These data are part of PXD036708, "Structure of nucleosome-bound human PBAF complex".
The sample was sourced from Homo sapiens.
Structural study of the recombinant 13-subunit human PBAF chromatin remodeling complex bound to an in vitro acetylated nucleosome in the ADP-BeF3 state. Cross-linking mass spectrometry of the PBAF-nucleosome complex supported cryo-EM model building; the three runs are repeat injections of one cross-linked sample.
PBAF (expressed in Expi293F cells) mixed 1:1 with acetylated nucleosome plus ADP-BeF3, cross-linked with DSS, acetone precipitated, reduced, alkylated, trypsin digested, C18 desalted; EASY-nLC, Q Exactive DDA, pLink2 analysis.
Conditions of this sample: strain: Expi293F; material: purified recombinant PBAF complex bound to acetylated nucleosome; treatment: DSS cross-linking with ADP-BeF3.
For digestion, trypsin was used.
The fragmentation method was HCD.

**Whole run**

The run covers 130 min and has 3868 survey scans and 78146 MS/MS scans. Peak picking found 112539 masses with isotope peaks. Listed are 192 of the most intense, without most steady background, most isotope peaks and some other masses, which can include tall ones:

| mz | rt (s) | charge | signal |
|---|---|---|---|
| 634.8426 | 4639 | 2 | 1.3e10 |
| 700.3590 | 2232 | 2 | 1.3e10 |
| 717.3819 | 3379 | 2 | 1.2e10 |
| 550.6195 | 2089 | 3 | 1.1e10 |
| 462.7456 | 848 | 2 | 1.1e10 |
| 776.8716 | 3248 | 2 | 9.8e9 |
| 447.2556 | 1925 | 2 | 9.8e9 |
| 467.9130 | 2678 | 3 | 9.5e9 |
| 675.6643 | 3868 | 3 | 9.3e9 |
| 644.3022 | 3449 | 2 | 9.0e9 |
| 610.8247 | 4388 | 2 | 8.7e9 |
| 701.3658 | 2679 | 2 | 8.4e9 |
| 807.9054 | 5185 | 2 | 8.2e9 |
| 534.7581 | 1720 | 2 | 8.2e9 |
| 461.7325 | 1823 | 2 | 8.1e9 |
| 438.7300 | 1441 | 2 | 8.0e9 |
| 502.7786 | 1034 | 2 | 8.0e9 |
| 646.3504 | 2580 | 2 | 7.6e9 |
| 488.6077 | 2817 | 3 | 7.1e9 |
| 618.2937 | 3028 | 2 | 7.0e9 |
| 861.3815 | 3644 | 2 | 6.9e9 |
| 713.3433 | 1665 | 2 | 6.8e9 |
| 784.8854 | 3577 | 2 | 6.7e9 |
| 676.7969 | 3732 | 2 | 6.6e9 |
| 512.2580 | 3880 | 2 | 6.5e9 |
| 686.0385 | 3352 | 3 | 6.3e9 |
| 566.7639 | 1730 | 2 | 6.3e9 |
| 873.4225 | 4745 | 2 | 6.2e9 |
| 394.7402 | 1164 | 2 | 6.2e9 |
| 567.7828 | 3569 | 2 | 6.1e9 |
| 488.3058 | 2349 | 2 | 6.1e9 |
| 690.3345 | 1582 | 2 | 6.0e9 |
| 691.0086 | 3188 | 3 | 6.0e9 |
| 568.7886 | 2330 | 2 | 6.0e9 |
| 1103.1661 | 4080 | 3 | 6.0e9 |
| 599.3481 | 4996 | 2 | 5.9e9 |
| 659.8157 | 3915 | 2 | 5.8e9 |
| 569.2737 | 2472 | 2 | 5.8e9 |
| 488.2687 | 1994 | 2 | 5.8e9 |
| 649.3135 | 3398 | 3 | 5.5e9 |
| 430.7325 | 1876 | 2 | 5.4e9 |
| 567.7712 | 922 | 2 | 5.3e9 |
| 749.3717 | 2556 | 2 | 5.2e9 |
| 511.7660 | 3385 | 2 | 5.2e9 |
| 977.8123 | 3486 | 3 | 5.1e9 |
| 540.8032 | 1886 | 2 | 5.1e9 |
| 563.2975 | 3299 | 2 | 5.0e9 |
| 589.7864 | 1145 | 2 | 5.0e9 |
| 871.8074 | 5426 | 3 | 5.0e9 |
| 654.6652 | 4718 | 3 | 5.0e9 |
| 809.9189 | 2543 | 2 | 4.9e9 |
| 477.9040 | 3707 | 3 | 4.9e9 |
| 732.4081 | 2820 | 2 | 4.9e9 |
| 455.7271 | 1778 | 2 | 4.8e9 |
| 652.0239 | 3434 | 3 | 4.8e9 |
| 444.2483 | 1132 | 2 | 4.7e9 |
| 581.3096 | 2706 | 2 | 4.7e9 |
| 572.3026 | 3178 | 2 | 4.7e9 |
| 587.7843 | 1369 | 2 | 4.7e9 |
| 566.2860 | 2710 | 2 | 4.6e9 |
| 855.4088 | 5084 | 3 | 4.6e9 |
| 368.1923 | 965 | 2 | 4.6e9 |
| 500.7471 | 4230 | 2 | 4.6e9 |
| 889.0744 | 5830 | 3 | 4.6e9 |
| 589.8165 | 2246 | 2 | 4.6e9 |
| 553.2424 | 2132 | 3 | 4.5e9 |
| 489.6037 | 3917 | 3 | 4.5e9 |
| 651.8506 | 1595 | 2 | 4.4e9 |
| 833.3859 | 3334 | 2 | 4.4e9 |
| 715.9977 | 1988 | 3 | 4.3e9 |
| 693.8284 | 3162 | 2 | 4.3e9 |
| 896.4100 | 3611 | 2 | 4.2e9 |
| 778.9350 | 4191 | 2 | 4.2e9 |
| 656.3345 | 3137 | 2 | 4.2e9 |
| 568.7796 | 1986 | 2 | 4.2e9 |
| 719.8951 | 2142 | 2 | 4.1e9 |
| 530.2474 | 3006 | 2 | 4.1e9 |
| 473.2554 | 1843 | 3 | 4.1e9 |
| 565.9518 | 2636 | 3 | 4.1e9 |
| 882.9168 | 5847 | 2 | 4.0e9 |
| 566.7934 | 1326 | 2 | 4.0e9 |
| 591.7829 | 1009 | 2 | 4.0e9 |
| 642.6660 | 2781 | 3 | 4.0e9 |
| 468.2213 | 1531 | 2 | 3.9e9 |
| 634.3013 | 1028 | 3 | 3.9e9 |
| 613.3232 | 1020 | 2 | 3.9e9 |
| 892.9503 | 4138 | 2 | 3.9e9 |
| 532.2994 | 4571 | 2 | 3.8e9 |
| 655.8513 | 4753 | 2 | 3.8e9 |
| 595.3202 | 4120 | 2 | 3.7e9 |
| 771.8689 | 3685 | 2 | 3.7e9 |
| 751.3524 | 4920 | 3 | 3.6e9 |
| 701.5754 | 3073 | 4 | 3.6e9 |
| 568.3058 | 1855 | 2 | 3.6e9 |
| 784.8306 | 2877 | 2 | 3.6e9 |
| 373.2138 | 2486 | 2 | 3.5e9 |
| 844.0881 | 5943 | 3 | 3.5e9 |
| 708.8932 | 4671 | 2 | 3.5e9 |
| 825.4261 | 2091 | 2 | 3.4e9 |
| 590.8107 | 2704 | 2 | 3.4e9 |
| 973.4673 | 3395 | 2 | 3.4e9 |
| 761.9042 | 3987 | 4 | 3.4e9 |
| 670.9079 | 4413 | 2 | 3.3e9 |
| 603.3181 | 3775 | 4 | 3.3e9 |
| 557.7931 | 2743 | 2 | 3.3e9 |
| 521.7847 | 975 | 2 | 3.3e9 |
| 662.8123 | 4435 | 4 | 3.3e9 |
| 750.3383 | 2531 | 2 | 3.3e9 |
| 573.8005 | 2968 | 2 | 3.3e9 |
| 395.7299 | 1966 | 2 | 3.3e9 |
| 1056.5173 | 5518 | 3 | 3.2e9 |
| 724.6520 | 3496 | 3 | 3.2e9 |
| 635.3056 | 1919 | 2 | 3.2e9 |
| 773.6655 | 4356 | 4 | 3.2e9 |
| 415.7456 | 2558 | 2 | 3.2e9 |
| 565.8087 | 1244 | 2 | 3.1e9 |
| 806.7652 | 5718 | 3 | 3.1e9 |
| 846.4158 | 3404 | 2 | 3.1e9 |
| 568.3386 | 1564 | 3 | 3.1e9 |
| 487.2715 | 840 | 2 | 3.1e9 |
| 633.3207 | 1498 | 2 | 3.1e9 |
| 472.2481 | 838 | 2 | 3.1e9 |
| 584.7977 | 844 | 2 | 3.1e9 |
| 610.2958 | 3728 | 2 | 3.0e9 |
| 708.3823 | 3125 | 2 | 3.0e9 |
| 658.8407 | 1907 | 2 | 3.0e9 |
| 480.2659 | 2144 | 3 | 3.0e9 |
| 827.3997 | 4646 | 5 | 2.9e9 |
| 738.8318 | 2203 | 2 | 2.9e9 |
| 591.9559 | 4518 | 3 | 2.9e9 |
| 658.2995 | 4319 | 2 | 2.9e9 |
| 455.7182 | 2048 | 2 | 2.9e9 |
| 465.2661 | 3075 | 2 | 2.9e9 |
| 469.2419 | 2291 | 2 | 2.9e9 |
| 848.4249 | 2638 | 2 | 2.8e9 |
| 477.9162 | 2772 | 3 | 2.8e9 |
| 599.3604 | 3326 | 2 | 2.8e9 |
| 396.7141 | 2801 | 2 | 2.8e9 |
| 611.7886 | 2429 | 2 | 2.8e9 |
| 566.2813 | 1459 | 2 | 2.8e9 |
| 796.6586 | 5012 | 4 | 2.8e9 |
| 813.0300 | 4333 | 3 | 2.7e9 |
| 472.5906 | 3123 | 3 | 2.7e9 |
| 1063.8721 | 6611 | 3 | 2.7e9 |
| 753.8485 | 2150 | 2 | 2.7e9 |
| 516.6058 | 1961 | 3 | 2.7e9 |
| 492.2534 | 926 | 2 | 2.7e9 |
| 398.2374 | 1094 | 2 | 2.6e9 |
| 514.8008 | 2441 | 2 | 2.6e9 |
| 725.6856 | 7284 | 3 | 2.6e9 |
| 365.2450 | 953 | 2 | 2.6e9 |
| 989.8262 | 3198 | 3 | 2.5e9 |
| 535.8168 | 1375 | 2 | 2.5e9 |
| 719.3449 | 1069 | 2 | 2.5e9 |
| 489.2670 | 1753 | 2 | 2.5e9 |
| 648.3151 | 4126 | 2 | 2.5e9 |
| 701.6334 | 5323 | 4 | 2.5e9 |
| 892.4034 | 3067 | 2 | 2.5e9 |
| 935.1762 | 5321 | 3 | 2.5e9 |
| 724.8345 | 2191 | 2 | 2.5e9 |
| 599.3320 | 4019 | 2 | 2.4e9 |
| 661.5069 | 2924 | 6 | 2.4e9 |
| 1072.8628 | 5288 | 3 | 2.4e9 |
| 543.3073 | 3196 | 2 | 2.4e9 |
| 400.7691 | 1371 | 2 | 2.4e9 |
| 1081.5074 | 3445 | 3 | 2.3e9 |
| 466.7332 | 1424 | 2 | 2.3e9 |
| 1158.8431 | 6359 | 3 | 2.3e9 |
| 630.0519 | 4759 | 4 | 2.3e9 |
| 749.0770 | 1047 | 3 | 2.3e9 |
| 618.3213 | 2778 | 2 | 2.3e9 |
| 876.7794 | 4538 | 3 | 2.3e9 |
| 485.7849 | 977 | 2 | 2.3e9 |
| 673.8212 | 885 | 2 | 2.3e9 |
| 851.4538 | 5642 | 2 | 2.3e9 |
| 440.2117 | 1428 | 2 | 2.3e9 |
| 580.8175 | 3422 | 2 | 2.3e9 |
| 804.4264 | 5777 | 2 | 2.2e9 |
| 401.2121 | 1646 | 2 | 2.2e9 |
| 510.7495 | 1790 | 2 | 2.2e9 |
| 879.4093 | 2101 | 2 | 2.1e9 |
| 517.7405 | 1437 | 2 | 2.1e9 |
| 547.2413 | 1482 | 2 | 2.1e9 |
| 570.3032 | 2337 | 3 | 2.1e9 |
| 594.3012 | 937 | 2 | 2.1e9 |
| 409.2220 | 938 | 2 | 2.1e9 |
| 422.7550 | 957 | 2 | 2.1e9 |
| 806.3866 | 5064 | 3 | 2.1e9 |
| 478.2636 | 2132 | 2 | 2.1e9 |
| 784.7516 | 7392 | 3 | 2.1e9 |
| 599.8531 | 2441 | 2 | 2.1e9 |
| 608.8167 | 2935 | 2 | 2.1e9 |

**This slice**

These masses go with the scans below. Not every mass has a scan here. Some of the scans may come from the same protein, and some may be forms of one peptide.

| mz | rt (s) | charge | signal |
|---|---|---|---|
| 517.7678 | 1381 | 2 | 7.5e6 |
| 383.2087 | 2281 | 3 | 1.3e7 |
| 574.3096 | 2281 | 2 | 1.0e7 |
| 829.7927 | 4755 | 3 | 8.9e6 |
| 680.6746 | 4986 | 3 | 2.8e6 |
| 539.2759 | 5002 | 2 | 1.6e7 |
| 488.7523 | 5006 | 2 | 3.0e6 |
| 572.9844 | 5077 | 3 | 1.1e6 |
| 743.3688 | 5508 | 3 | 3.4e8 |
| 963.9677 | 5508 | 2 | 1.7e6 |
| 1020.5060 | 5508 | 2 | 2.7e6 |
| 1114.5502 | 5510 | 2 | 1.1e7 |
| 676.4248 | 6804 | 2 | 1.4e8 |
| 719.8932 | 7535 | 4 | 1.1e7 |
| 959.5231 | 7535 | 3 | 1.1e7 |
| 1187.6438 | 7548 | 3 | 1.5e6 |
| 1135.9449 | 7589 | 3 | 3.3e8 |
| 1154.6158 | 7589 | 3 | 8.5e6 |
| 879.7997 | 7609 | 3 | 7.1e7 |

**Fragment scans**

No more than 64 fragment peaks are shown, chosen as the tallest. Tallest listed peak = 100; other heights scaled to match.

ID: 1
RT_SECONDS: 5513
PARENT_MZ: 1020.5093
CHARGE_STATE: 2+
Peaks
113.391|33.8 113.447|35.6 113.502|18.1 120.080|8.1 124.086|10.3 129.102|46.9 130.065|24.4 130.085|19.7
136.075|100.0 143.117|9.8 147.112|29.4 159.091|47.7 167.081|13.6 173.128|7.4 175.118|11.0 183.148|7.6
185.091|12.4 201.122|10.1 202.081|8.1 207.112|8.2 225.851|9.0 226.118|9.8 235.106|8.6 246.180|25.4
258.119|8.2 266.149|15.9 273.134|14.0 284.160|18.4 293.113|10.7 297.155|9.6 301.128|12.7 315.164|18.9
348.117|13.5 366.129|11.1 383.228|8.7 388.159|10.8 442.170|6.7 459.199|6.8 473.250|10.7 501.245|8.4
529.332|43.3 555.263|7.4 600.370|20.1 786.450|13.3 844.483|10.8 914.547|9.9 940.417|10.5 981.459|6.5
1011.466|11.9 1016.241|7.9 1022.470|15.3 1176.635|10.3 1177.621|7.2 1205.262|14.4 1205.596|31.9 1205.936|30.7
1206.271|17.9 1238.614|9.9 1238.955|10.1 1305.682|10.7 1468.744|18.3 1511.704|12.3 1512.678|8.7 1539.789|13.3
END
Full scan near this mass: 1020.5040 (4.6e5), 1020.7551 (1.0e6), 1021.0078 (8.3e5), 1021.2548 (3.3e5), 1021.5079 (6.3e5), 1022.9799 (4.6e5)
Sequence: LSNWAYEFDKWAPSVVK
P(correct): 99%
Fragment ions: 147.112 (y1) | 246.180 (y2) | 529.332 (y5) | 600.370 (y6) | 786.450 (y7) | 914.547 (y8) | 1176.635 (y10) | 1305.682 (y11) | 1468.744 (y12) | 1539.789 (y13) | 201.122 (b2) | 315.164 (b3) | 501.245 (b4) | 1011.466 (b8) | 1511.704 (b12) | 129.102 (y1-H2O) | 130.085 (y1-NH3) | 297.155 (b3-H2O) | 555.263 (b5-NH3) | 173.128 (a2) | 473.250 (a4) | 167.081 (int PS-H2O) | 185.091 (int PS) | 202.081 (int SN) | 207.112 (int AY-CO) | 235.106 (int AY) | 266.149 (int PSV-H2O) | 273.134 (int NW-CO) | 284.160 (int PSV) | 293.113 (int YE) | 301.128 (int NW) | 383.228 (int PSVV) | 388.159 (int SNW) | 459.199 (int SNWA) | 120.080 (immonium F) | 136.075 (immonium Y) | 159.091 (immonium W)

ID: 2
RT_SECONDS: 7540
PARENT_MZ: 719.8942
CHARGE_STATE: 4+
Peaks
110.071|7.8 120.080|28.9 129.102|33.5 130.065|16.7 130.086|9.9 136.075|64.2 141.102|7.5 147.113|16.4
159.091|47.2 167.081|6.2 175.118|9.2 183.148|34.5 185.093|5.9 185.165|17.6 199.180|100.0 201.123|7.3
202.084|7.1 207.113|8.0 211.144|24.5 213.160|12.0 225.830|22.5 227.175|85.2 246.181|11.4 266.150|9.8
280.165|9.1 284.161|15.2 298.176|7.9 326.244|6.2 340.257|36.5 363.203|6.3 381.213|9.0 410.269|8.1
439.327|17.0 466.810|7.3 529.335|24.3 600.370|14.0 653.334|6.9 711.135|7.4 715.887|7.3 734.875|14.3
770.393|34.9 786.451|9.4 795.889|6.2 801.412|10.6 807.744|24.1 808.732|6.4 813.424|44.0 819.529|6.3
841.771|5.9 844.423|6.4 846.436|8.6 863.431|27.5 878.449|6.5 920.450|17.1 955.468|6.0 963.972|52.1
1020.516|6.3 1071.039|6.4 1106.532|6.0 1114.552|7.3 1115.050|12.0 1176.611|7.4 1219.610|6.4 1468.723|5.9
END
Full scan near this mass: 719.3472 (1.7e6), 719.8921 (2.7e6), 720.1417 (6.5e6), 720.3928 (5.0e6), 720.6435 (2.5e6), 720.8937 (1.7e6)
Against scan 1, the neutral mass is about 836.54 Da heavier. Shared peaks include that scan's y1, y2, y5, y6, y7 and y12.
Sequence: LIIVPLSTLSNWAYEFDKWAPSVVK
P(correct): 99%
Fragment ions: 147.113 (y1) | 246.181 (y2) | 529.335 (y5) | 600.370 (y6) | 786.451 (y7) | 653.334 (y11²⁺) | 1468.723 (y12) | 734.875 (y12²⁺) | 770.393 (y13²⁺) | 863.431 (y14²⁺) | 920.450 (y15²⁺) | 963.972 (y16²⁺) | 1020.516 (y17²⁺) | 1071.039 (y18²⁺) | 1114.552 (y19²⁺) | 1219.610 (y21²⁺) | 813.424 (y21³⁺) | 846.436 (y22³⁺) | 227.175 (b2) | 340.257 (b3) | 439.327 (b4) | 129.102 (y1-H2O) | 130.086 (y1-NH3) | 955.468 (y16-NH3²⁺) | 819.529 (b8-H2O) | 199.180 (a2) | 167.081 (int PS-H2O) | 183.148 (int PL-CO) | 185.093 (int PS) | 185.165 (int IV-CO) | 201.123 (int LS) | 202.084 (int SN) | 211.144 (int PL) | 213.160 (int IV) | 266.150 (int PSV-H2O) | 280.165 (int PLS-H2O) | 284.161 (int PSV) | 298.176 (int PLS) | 326.244 (int IIV) | 120.080 (immonium F) | 136.075 (immonium Y) | 159.091 (immonium W) | 1115.050 (y19²⁺ iso1)

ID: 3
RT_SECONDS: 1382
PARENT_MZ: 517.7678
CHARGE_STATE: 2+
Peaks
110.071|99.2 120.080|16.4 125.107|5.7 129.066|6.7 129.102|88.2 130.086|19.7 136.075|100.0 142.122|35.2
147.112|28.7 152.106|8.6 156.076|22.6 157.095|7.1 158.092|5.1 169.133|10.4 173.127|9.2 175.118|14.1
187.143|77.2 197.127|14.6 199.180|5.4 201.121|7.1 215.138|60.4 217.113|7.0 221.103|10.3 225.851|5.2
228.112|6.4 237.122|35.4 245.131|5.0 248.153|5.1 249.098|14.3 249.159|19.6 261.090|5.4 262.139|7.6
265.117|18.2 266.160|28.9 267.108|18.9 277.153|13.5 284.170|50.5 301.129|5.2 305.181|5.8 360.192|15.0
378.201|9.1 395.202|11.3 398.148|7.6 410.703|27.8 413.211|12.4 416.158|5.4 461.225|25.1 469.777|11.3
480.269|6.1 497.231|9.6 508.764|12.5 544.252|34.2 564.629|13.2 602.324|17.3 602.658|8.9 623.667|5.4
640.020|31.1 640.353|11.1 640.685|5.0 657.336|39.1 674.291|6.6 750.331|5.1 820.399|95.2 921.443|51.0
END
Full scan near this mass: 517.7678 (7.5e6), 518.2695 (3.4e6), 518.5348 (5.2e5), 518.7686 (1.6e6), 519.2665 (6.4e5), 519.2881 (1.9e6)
Sequence: ITYLMEHK
P(correct): 99%
Fragment ions: 147.112 (y1) | 284.170 (y2) | 413.211 (y3) | 544.252 (y4) | 657.336 (y5) | 820.399 (y6) | 410.703 (y6²⁺) | 921.443 (y7) | 461.225 (y7²⁺) | 215.138 (b2) | 378.201 (b3) | 129.102 (y1-H2O) | 130.086 (y1-NH3) | 266.160 (y2-H2O) | 395.202 (y3-H2O) | 197.127 (b2-H2O) | 360.192 (b3-H2O) | 187.143 (a2) | 508.764 (parent-H2O²⁺) | 237.122 (int TY-CO) | 245.131 (int LM) | 249.098 (int EH-H2O) | 249.159 (int YL-CO) | 261.090 (int ME) | 265.117 (int TY) | 267.108 (int EH) | 277.153 (int YL) | 398.148 (int MEH) | 110.071 (immonium H) | 136.075 (immonium Y)

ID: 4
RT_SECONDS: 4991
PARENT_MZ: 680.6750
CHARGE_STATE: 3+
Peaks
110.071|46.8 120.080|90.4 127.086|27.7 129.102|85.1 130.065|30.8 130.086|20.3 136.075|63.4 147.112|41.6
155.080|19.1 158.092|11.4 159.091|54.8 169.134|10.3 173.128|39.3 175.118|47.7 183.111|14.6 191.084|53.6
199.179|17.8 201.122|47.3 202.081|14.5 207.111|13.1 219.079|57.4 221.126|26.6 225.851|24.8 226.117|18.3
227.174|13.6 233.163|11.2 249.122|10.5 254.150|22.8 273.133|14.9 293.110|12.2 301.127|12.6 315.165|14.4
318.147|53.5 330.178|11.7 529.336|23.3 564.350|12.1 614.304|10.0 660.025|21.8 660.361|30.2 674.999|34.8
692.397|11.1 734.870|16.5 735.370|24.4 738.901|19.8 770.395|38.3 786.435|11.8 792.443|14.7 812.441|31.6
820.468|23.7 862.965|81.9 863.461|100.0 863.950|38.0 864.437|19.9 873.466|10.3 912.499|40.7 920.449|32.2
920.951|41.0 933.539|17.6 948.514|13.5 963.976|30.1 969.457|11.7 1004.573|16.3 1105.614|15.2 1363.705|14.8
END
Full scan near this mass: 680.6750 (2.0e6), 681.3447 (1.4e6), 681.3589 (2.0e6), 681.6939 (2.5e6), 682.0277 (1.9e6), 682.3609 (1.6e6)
Same neutral mass as scan 1, at another charge, but 9 min earlier. Shared peaks include that scan's b2, b3, y1, y5 and y7.
Sequence: LSNWAYEFDKWAPSVVK
P(correct): 99%
Fragment ions: 147.112 (y1) | 173.128 (y3²⁺) | 529.336 (y5) | 786.435 (y7) | 734.870 (y12²⁺) | 770.395 (y13²⁺) | 920.449 (y15²⁺) | 963.976 (y16²⁺) | 201.122 (b2) | 315.165 (b3) | 129.102 (y1-H2O) | 130.086 (y1-NH3) | 183.111 (b2-H2O) | 674.999 (parent-NH3³⁺) | 120.080 (immonium F) | 136.075 (immonium Y) | 159.091 (immonium W) | 735.370 (y12²⁺ iso1) | 920.951 (y15²⁺ iso1)

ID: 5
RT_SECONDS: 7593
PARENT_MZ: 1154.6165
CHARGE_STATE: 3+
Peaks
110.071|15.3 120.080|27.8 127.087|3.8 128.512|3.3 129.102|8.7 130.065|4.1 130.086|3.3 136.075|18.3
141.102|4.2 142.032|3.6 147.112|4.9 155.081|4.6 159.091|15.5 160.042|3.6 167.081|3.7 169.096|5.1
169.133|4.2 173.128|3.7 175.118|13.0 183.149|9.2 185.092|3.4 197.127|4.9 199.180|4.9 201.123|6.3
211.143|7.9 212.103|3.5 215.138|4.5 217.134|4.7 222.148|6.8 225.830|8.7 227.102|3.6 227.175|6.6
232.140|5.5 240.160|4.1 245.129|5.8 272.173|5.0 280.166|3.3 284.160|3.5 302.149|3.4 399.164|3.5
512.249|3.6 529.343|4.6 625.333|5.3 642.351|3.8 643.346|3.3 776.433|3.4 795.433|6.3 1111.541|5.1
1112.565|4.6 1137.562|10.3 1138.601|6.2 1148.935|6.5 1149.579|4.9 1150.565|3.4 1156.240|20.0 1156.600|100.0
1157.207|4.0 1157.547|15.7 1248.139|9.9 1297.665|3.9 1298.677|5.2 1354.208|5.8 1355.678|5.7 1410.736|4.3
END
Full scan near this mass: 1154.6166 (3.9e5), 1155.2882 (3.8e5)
Sequence: INGPFLIIVPLSTLSNWAYEFDK[+57.0215]WAPSVVK
P(correct): 25%
Other possibilities: INGPFLIIVPLSTLSNWAYE[+57.0215]FDKWAPSVVK [5%]; INGPFLIIVPLSTLSNWAYEFD[+57.0215]KWAPSVVK [5%]
The site of the modification is ambiguous.
Fragment ions (best match): 147.112 (y1) | 173.128 (y3²⁺) | 529.343 (y5) | 1248.139 (y21²⁺) | 1297.665 (y22²⁺) | 1354.208 (y23²⁺) | 1410.736 (y24²⁺) | 642.351 (b6) | 129.102 (y1-H2O) | 130.086 (y1-NH3) | 512.249 (b5-NH3) | 625.333 (b6-NH3) | 1148.935 (parent-NH3³⁺) | 284.160 (int PSV) | 302.149 (int GPF) | 120.080 (immonium F) | 136.075 (immonium Y) | 159.091 (immonium W)

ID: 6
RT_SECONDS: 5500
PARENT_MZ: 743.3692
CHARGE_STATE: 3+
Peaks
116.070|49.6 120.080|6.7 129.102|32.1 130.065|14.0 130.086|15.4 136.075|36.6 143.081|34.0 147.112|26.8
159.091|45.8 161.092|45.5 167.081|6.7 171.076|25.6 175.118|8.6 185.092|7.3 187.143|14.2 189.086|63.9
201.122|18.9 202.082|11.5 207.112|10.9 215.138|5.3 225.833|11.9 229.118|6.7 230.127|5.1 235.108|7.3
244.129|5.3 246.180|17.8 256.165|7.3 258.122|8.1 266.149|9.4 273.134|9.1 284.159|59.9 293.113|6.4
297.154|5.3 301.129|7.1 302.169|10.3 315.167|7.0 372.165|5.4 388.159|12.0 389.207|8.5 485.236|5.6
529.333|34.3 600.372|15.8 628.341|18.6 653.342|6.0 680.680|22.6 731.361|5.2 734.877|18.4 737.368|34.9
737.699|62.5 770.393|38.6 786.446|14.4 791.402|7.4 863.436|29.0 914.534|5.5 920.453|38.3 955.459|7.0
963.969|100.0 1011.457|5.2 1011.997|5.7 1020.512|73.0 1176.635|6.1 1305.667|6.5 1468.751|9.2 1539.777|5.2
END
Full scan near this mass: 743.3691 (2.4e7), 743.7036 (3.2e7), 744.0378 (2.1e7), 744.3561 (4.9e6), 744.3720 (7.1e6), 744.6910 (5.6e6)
Against scan 1, this peptide measures about 188.08 Da heavier. Recurring here: scan 1's y5, y6, y7, y8, y10, y11, y12 and y13.
Sequence: STLSNWAYEFDKWAPSVVK
P(correct): 99%
Fragment ions: 147.112 (y1) | 246.180 (y2) | 529.333 (y5) | 600.372 (y6) | 786.446 (y7) | 914.534 (y8) | 1176.635 (y10) | 1305.667 (y11) | 653.342 (y11²⁺) | 1468.751 (y12) | 734.877 (y12²⁺) | 1539.777 (y13) | 770.393 (y13²⁺) | 863.436 (y14²⁺) | 920.453 (y15²⁺) | 963.969 (y16²⁺) | 1020.512 (y17²⁺) | 680.680 (y17³⁺) | 189.086 (b2) | 302.169 (b3) | 129.102 (y1-H2O) | 130.086 (y1-NH3) | 256.165 (y5-H2O²⁺) | 955.459 (y16-NH3²⁺) | 1011.997 (y17-NH3²⁺) | 171.076 (b2-H2O) | 284.159 (b3-H2O) | 485.236 (b5-H2O) | 161.092 (a2) | 737.368 (parent-H2O³⁺) | 737.699 (parent-NH3³⁺) | 167.081 (int PS-H2O) | 185.092 (int PS) | 187.143 (int TL-CO) | 201.122 (int LS) | 202.082 (int SN) | 207.112 (int AY-CO) | 215.138 (int TL) | 230.127 (int WA-CO) | 235.108 (int AY) | 244.129 (int DK) | 258.122 (int WA) | 273.134 (int NW-CO) | 293.113 (int YE) | 297.154 (int LSN-H2O) | 301.129 (int NW) | 315.167 (int LSN) | 372.165 (int NWA) | 388.159 (int SNW) | 120.080 (immonium F) | 136.075 (immonium Y) | 159.091 (immonium W)

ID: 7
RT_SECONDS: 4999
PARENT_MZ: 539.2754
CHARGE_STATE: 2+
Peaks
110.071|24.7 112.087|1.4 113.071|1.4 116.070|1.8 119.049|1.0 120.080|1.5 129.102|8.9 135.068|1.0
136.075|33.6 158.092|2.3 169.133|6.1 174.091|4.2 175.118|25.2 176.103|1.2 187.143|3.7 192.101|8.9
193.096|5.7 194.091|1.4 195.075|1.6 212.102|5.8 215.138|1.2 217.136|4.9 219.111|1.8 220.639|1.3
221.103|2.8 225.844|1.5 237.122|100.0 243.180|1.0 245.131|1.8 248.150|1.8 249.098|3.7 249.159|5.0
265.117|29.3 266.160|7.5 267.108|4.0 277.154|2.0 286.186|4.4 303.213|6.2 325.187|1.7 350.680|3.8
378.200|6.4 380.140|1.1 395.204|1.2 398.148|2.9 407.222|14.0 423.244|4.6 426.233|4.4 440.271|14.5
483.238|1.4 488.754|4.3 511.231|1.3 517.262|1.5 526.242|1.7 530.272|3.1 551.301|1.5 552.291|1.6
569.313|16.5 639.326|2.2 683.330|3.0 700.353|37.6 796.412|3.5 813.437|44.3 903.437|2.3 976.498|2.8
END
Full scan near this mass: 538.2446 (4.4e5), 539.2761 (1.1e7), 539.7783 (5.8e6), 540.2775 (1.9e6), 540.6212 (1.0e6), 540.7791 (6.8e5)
Sequence: TYLMEHKR
P(correct): 99%
Fragment ions: 175.118 (y1) | 303.213 (y2) | 440.271 (y3) | 569.313 (y4) | 700.353 (y5) | 350.680 (y5²⁺) | 813.437 (y6) | 407.222 (y6²⁺) | 976.498 (y7) | 488.754 (y7²⁺) | 265.117 (b2) | 378.200 (b3) | 903.437 (b7) | 158.092 (y1-NH3) | 286.186 (y2-NH3) | 423.244 (y3-NH3) | 551.301 (y4-H2O) | 552.291 (y4-NH3) | 683.330 (y5-NH3) | 796.412 (y6-NH3) | 237.122 (a2) | 530.272 (parent-H2O²⁺) | 217.136 (int LM-CO) | 245.131 (int LM) | 249.098 (int EH-H2O) | 249.159 (int YL-CO) | 266.160 (int HK) | 267.108 (int EH) | 277.154 (int YL) | 380.140 (int MEH-H2O) | 395.204 (int EHK) | 398.148 (int MEH) | 511.231 (int LMEH) | 526.242 (int MEHK) | 110.071 (immonium H) | 112.087 (immonium R-NH3) | 136.075 (immonium Y)

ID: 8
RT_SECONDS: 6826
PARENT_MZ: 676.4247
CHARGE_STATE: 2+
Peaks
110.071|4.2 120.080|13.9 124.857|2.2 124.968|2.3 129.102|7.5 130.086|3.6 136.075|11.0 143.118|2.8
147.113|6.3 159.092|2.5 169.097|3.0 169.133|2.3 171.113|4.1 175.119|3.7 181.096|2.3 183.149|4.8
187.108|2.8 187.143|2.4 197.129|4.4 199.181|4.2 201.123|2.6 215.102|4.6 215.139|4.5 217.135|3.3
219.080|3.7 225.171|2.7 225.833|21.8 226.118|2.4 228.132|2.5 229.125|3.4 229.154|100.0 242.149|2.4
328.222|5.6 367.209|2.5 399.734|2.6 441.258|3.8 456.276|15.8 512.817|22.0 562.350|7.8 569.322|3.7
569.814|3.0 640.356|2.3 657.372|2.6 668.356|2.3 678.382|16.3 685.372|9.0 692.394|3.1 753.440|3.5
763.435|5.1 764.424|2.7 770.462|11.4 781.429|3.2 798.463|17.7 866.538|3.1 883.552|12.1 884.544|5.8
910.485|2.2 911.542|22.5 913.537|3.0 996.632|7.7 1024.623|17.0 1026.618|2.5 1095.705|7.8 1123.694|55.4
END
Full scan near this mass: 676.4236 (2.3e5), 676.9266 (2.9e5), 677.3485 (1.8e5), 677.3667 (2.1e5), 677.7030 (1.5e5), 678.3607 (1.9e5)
Sequence: RINGPFLIIVPL
P(correct): 99%
Fragment ions: 229.154 (y2) | 328.222 (y3) | 441.258 (b4) | 685.372 (b6) | 798.463 (b7) | 399.734 (b7²⁺) | 911.542 (b8) | 456.276 (b8²⁺) | 1024.623 (b9) | 512.817 (b9²⁺) | 1123.694 (b10) | 562.350 (b10²⁺) | 367.209 (b3-NH3) | 781.429 (b7-NH3) | 770.462 (a7) | 883.552 (a8) | 996.632 (a9) | 1095.705 (a10) | 169.133 (int VP-CO) | 197.129 (int VP) | 228.132 (int IN) | 120.080 (immonium F)

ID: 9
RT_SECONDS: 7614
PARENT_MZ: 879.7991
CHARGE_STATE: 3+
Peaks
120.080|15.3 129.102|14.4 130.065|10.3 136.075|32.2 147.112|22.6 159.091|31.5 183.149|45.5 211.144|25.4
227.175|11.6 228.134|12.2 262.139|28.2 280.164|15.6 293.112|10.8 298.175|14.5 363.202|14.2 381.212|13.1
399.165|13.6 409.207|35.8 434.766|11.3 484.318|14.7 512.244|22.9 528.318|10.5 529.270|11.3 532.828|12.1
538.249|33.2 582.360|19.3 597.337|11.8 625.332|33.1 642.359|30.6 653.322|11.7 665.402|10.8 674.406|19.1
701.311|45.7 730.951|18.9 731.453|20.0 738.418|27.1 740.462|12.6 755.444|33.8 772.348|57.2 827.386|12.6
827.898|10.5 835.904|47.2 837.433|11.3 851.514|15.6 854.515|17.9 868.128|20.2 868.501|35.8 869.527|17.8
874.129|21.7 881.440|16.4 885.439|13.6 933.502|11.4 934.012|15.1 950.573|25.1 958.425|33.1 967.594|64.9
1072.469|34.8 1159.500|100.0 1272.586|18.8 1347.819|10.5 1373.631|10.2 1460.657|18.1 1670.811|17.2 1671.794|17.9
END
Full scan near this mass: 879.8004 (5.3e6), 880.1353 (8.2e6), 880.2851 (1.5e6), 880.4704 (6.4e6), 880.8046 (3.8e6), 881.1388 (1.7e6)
Sequence: INGPFLIIVPLSTLSNWAYEFDK
P(correct): 99%
Fragment ions: 147.112 (y1) | 262.139 (y2) | 409.207 (y3) | 538.249 (y4) | 701.311 (y5) | 772.348 (y6) | 958.425 (y7) | 1072.469 (y8) | 1159.500 (y9) | 1272.586 (y10) | 1373.631 (y11) | 1460.657 (y12) | 1670.811 (y14) | 835.904 (y14²⁺) | 885.439 (y15²⁺) | 228.134 (b2) | 529.270 (b5) | 642.359 (b6) | 755.444 (b7) | 967.594 (b9) | 129.102 (y1-H2O) | 827.386 (y14-NH3²⁺) | 512.244 (b5-NH3) | 625.332 (b6-NH3) | 738.418 (b7-NH3) | 950.573 (b9-NH3) | 874.129 (parent-NH3³⁺) | 183.149 (int PL-CO) | 211.144 (int PL) | 227.175 (int LI) | 280.164 (int PLS-H2O) | 293.112 (int YE) | 298.175 (int PLS) | 120.080 (immonium F) | 136.075 (immonium Y) | 159.091 (immonium W)

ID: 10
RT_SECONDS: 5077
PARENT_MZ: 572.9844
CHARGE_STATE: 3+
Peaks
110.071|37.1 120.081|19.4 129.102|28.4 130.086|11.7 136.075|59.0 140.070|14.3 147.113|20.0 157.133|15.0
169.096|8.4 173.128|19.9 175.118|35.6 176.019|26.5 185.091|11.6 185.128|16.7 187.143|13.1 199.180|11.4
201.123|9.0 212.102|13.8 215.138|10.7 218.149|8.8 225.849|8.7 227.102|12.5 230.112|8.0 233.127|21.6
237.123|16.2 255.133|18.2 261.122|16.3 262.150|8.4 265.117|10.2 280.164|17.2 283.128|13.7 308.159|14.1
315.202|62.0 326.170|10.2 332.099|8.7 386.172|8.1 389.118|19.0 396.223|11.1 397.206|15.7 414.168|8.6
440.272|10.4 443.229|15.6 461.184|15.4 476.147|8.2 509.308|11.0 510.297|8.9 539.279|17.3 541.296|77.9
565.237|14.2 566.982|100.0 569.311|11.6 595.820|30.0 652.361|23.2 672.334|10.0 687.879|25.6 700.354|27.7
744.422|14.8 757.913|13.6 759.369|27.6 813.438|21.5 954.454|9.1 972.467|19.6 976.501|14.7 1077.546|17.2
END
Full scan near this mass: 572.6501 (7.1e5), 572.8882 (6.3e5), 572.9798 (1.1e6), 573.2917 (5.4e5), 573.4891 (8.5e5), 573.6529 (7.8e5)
Relative to scan 7, the neutral mass is about 639.40 Da heavier. Recurring here: scan 7's y1, y3, y4, y5, y6 and y7.
Sequence: QTIALITYLMEHKR
P(correct): 99%
Fragment ions: 175.118 (y1) | 440.272 (y3) | 569.311 (y4) | 700.354 (y5) | 813.438 (y6) | 976.501 (y7) | 1077.546 (y8) | 539.279 (y8²⁺) | 595.820 (y9²⁺) | 652.361 (y10²⁺) | 687.879 (y11²⁺) | 744.422 (y12²⁺) | 230.112 (b2) | 212.102 (b2-H2O) | 326.170 (b3-NH3) | 396.223 (b4-H2O) | 397.206 (b4-NH3) | 509.308 (b5-H2O) | 315.202 (a3) | 566.982 (parent-H2O³⁺) | 157.133 (int IA-CO) | 185.128 (int IA) | 187.143 (int TI-CO) | 215.138 (int TI) | 237.123 (int TY-CO) | 265.117 (int TY) | 110.071 (immonium H) | 136.075 (immonium Y)

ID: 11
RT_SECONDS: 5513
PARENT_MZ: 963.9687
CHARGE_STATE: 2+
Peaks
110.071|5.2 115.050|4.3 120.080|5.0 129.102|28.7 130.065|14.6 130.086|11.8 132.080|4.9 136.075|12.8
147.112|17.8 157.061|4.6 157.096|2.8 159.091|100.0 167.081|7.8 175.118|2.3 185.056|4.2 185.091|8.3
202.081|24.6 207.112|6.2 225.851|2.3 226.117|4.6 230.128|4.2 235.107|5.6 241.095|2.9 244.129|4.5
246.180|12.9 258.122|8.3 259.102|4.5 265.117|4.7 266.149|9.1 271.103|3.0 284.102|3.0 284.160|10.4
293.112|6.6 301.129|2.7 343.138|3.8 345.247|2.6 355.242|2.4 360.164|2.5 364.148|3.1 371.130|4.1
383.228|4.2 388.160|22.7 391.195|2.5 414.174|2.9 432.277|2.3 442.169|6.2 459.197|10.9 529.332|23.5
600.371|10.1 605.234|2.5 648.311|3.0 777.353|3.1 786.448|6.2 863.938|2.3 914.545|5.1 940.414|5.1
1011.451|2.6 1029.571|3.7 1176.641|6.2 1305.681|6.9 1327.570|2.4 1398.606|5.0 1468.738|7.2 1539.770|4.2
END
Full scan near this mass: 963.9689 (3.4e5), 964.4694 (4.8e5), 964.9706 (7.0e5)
Relative to scan 4, the neutral mass is about 113.08 Da lighter. The peaks in common include scan 4's y1, y5 and y7. Shifted by that mass: that scan's b3 to 202.081 (b2 here).
Sequence: SNWAYEFDKWAPSVVK
P(correct): 99%
Fragment ions: 147.112 (y1) | 246.180 (y2) | 345.247 (y3) | 432.277 (y4) | 529.332 (y5) | 600.371 (y6) | 786.448 (y7) | 914.545 (y8) | 1029.571 (y9) | 1176.641 (y10) | 1305.681 (y11) | 1468.738 (y12) | 1539.770 (y13) | 202.081 (b2) | 388.160 (b3) | 459.197 (b4) | 1327.570 (b10) | 1398.606 (b11) | 129.102 (y1-H2O) | 130.086 (y1-NH3) | 185.056 (b2-NH3) | 371.130 (b3-NH3) | 442.169 (b4-NH3) | 605.234 (b5-NH3) | 360.164 (a3) | 157.096 (int PS-CO) | 167.081 (int PS-H2O) | 185.091 (int PS) | 207.112 (int AY-CO) | 230.128 (int WA-CO) | 235.107 (int AY) | 244.129 (int DK) | 258.122 (int WA) | 265.117 (int YE-CO) | 266.149 (int PSV-H2O) | 284.160 (int PSV) | 293.112 (int YE) | 301.129 (int NW) | 364.148 (int AYE) | 383.228 (int PSVV) | 391.195 (int FDK) | 120.080 (immonium F) | 136.075 (immonium Y) | 159.091 (immonium W)

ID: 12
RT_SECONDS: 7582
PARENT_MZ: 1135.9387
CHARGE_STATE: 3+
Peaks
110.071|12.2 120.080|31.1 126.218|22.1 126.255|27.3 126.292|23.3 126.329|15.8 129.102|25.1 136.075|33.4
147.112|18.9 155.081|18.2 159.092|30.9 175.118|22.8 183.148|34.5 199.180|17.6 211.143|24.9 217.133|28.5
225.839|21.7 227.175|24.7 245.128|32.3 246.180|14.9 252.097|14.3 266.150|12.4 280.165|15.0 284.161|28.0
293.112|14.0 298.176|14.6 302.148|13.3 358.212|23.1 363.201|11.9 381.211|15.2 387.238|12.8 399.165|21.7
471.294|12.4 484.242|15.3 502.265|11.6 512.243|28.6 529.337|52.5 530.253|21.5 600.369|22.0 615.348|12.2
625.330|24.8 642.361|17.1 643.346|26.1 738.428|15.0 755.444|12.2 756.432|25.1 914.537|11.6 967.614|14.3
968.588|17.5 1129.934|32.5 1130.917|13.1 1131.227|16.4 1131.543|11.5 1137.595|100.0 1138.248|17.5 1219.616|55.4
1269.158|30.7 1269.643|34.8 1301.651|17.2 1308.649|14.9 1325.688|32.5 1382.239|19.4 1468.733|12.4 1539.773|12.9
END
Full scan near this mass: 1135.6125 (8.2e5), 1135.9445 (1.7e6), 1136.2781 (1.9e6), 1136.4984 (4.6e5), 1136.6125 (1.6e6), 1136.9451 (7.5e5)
Relative to scan 2, this peptide measures about 529.25 Da heavier. Recurring here: that scan's y1, y2, y5, y6, y12 and y21²⁺. Moved by the same mass: scan 2's b2 to 756.432 (b7 here), b4 to 968.588 (b9 here).
Sequence: IN[+0.9840]GPFLIIVPLSTLSNWAYEFDKWAPSVVK
P(correct): 85%
Fragment ions: 147.112 (y1) | 246.180 (y2) | 529.337 (y5) | 600.369 (y6) | 914.537 (y8) | 1468.733 (y12) | 1539.773 (y13) | 1219.616 (y21²⁺) | 1269.158 (y22²⁺) | 1325.688 (y23²⁺) | 1382.239 (y24²⁺) | 530.253 (b5) | 643.346 (b6) | 756.432 (b7) | 968.588 (b9) | 129.102 (y1-H2O) | 512.243 (b5-H2O) | 625.330 (b6-H2O) | 738.428 (b7-H2O) | 502.265 (a5) | 615.348 (a6) | 1129.934 (parent-H2O³⁺) | 266.150 (int PSV-H2O) | 280.165 (int PLS-H2O) | 284.161 (int PSV) | 298.176 (int PLS) | 302.148 (int GPF) | 358.212 (int PFL) | 471.294 (int PFLI) | 120.080 (immonium F) | 136.075 (immonium Y) | 159.092 (immonium W)

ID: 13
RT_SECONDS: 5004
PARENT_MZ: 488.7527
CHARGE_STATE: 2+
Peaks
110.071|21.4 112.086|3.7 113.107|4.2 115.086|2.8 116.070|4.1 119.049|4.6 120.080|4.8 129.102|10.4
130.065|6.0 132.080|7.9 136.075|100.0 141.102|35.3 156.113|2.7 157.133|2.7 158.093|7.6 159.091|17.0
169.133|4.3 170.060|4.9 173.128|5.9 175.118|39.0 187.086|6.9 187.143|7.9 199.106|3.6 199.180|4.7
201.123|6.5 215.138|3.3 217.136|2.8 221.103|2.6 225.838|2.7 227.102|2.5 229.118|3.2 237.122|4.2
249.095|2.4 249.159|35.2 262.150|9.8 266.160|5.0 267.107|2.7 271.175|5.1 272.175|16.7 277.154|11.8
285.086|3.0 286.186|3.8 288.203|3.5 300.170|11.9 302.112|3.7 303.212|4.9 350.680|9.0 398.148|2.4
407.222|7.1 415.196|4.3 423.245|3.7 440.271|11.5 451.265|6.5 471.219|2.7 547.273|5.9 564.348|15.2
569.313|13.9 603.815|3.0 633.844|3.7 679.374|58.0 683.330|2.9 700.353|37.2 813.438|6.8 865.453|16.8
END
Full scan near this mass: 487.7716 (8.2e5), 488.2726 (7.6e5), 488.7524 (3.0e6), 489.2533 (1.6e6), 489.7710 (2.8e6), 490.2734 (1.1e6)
Compared with scan 7, the neutral mass is about 101.05 Da lighter. Shared peaks include that scan's y1, y2, y3, y4, y5, y5²⁺, y6 and y6²⁺. Shifted by that mass: scan 7's b3 to 277.154 (b2 here).
Sequence: YLMEHKR
P(correct): 99%
Fragment ions: 175.118 (y1) | 303.212 (y2) | 440.271 (y3) | 569.313 (y4) | 700.353 (y5) | 350.680 (y5²⁺) | 813.438 (y6) | 407.222 (y6²⁺) | 277.154 (b2) | 158.093 (y1-NH3) | 286.186 (y2-NH3) | 423.245 (y3-NH3) | 683.330 (y5-NH3) | 249.159 (a2) | 249.095 (int EH-H2O) | 266.160 (int HK) | 267.107 (int EH) | 398.148 (int MEH) | 110.071 (immonium H) | 112.086 (immonium R-NH3) | 136.075 (immonium Y)

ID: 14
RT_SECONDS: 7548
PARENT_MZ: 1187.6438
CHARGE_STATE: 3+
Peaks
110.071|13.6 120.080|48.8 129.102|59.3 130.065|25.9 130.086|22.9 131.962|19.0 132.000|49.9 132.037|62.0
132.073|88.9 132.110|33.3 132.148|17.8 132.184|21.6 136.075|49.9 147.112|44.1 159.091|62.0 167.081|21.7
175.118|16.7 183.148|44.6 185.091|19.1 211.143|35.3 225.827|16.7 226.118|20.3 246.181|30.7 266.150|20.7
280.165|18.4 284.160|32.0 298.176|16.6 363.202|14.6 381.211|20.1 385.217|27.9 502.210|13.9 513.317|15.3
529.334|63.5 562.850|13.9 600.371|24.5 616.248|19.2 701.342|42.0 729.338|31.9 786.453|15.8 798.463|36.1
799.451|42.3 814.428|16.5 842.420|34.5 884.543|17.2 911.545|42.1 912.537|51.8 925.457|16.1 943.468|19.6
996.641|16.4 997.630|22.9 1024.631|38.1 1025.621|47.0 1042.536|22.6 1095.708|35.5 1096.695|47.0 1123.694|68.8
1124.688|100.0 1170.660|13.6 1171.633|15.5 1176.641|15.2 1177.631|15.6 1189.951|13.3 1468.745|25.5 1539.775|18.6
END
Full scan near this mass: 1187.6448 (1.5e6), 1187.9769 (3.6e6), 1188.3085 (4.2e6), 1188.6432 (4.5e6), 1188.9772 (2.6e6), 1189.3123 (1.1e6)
Relative to scan 2, this peptide measures about 684.36 Da heavier. Recurring here: that scan's y1, y2, y5, y6, y7 and y12. Moved by the same mass: scan 2's b2 to 911.545 (b8 here), b3 to 1024.631 (b9 here), b4 to 1123.694 (b10 here).
Sequence: RINGPFLIIVPLSTLSNWAYEFDKWAPSVVK
P(correct): 90%
Fragment ions: 147.112 (y1) | 246.181 (y2) | 529.334 (y5) | 600.371 (y6) | 786.453 (y7) | 1176.641 (y10) | 1468.745 (y12) | 1539.775 (y13) | 798.463 (b7) | 911.545 (b8) | 1024.631 (b9) | 1123.694 (b10) | 129.102 (y1-H2O) | 130.086 (y1-NH3) | 385.217 (y7-NH3²⁺) | 996.641 (a9) | 1095.708 (a10) | 266.150 (int PSV-H2O) | 280.165 (int PLS-H2O) | 284.160 (int PSV) | 298.176 (int PLS) | 120.080 (immonium F) | 136.075 (immonium Y) | 159.091 (immonium W)

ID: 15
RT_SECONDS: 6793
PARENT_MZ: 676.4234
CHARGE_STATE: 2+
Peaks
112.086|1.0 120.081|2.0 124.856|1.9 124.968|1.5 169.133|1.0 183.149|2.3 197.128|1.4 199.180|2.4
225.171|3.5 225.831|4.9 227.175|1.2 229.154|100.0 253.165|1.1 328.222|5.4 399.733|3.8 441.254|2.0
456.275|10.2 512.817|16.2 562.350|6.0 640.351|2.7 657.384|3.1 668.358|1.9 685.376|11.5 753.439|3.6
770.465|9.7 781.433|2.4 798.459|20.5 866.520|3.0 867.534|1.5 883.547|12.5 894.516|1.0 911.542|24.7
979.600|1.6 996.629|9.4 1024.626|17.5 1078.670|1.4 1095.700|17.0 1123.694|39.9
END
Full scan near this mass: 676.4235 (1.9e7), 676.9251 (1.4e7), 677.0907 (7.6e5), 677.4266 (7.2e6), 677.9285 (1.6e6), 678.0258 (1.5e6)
The same precursor as scan 8. Shared peaks include scan 8's b8, b8²⁺, b9, b9²⁺, b10, b10²⁺, y2 and y3.
Sequence: RINGPFLIIVPL
P(correct): 99%
Fragment ions: 229.154 (y2) | 328.222 (y3) | 441.254 (b4) | 685.376 (b6) | 798.459 (b7) | 399.733 (b7²⁺) | 911.542 (b8) | 456.275 (b8²⁺) | 1024.626 (b9) | 512.817 (b9²⁺) | 1123.694 (b10) | 562.350 (b10²⁺) | 253.165 (b2-NH3) | 781.433 (b7-NH3) | 894.516 (b8-NH3) | 657.384 (a6) | 770.465 (a7) | 883.547 (a8) | 996.629 (a9) | 1095.700 (a10) | 169.133 (int VP-CO) | 197.128 (int VP) | 199.180 (int LI-CO) | 227.175 (int LI) | 112.086 (immonium R-NH3) | 120.081 (immonium F)

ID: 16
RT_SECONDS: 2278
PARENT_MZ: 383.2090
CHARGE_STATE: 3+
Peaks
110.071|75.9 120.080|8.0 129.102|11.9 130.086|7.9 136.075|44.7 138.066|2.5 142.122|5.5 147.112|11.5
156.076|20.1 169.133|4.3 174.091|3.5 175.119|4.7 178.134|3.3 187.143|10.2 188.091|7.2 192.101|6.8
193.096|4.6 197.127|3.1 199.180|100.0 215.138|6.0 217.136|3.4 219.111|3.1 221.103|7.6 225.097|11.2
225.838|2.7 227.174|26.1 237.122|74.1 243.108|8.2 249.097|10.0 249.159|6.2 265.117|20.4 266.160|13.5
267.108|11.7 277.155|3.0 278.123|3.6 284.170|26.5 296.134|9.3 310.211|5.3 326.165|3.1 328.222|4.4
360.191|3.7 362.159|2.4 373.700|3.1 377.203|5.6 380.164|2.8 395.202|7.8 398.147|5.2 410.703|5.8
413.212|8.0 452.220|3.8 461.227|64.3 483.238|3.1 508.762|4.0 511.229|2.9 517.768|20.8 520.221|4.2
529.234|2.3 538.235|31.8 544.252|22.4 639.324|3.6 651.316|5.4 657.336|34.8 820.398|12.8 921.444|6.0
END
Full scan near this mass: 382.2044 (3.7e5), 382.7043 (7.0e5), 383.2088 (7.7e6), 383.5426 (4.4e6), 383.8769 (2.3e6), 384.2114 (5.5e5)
Compared with scan 3, this peptide measures about 113.08 Da heavier. The peaks in common include scan 3's y2, y3, y4, y5, y6, y6²⁺, y7 and y7²⁺. Shifted by that mass: scan 3's b2 to 328.222 (b3 here).
Sequence: LITYLMEHK
P(correct): 99%
Fragment ions: 147.112 (y1) | 284.170 (y2) | 413.212 (y3) | 544.252 (y4) | 657.336 (y5) | 820.398 (y6) | 410.703 (y6²⁺) | 921.444 (y7) | 461.227 (y7²⁺) | 517.768 (y8²⁺) | 227.174 (b2) | 328.222 (b3) | 129.102 (y1-H2O) | 130.086 (y1-NH3) | 266.160 (y2-H2O) | 395.202 (y3-H2O) | 639.324 (y5-H2O) | 452.220 (y7-H2O²⁺) | 508.762 (y8-H2O²⁺) | 310.211 (b3-H2O) | 199.180 (a2) | 377.203 (parent-H2O³⁺) | 187.143 (int IT-CO) | 197.127 (int IT-H2O) | 215.138 (int IT) | 237.122 (int TY-CO) | 249.097 (int EH-H2O) | 249.159 (int YL-CO) | 265.117 (int TY) | 267.108 (int EH) | 277.155 (int YL) | 398.147 (int MEH) | 511.229 (int LMEH) | 110.071 (immonium H) | 136.075 (immonium Y)

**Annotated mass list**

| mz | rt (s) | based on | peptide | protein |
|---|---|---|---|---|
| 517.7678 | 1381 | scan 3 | ITYLMEHK | SMARCA4 (or a close relative) |
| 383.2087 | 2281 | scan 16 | LITYLMEHK | SMARCA4 (or a close relative) |
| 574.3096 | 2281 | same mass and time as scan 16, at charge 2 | LITYLMEHK | SMARCA4 (or a close relative) |
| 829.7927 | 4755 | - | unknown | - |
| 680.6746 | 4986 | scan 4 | LSNWAYEFDKWAPSVVK | SMARCA4 |
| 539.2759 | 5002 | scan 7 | TYLMEHKR | SMARCA4 (or a close relative) |
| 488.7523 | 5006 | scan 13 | YLMEHKR | SMARCA4 (or a close relative) |
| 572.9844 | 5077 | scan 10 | QTIALITYLMEHKR | SMARCA4 (or a close relative) |
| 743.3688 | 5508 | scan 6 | STLSNWAYEFDKWAPSVVK | SMARCA4 |
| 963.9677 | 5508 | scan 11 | SNWAYEFDKWAPSVVK | SMARCA4 |
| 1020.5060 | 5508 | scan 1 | LSNWAYEFDKWAPSVVK | SMARCA4 |
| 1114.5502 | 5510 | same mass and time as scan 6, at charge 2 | STLSNWAYEFDKWAPSVVK | SMARCA4 |
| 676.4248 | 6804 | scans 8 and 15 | RINGPFLIIVPL | SMARCA4 |
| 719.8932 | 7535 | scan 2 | LIIVPLSTLSNWAYEFDKWAPSVVK | SMARCA4 |
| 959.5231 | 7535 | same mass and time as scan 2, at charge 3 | LIIVPLSTLSNWAYEFDKWAPSVVK | SMARCA4 |
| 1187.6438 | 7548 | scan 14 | RINGPFLIIVPLSTLSNWAYEFDKWAPSVVK | SMARCA4 |
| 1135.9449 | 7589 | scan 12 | IN[+0.9840]GPFLIIVPLSTLSNWAYEFDKWAPSVVK | SMARCA4 |
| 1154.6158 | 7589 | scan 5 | INGPFLIIVPLSTLSNWAYEFDK[+57.0215]WAPSVVK (only a guess) | SMARCA4, if the peptide is right |
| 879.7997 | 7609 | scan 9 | INGPFLIIVPLSTLSNWAYEFDK | SMARCA4 |

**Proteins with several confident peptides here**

- Scans 1, 2, 3, 4, 6, 7, 8, 9, 10, 11, 12, 13, 14, 15 and 16: 13 peptides of SWI/SNF-related matrix-associated actin-dependent regulator of chromatin subfamily A member 4 (SMARCA4, P51532). These scans cover residues 788-831 of its 1647 residues. 5 of the peptides could also come from a close relative. Scan 5 may belong here too.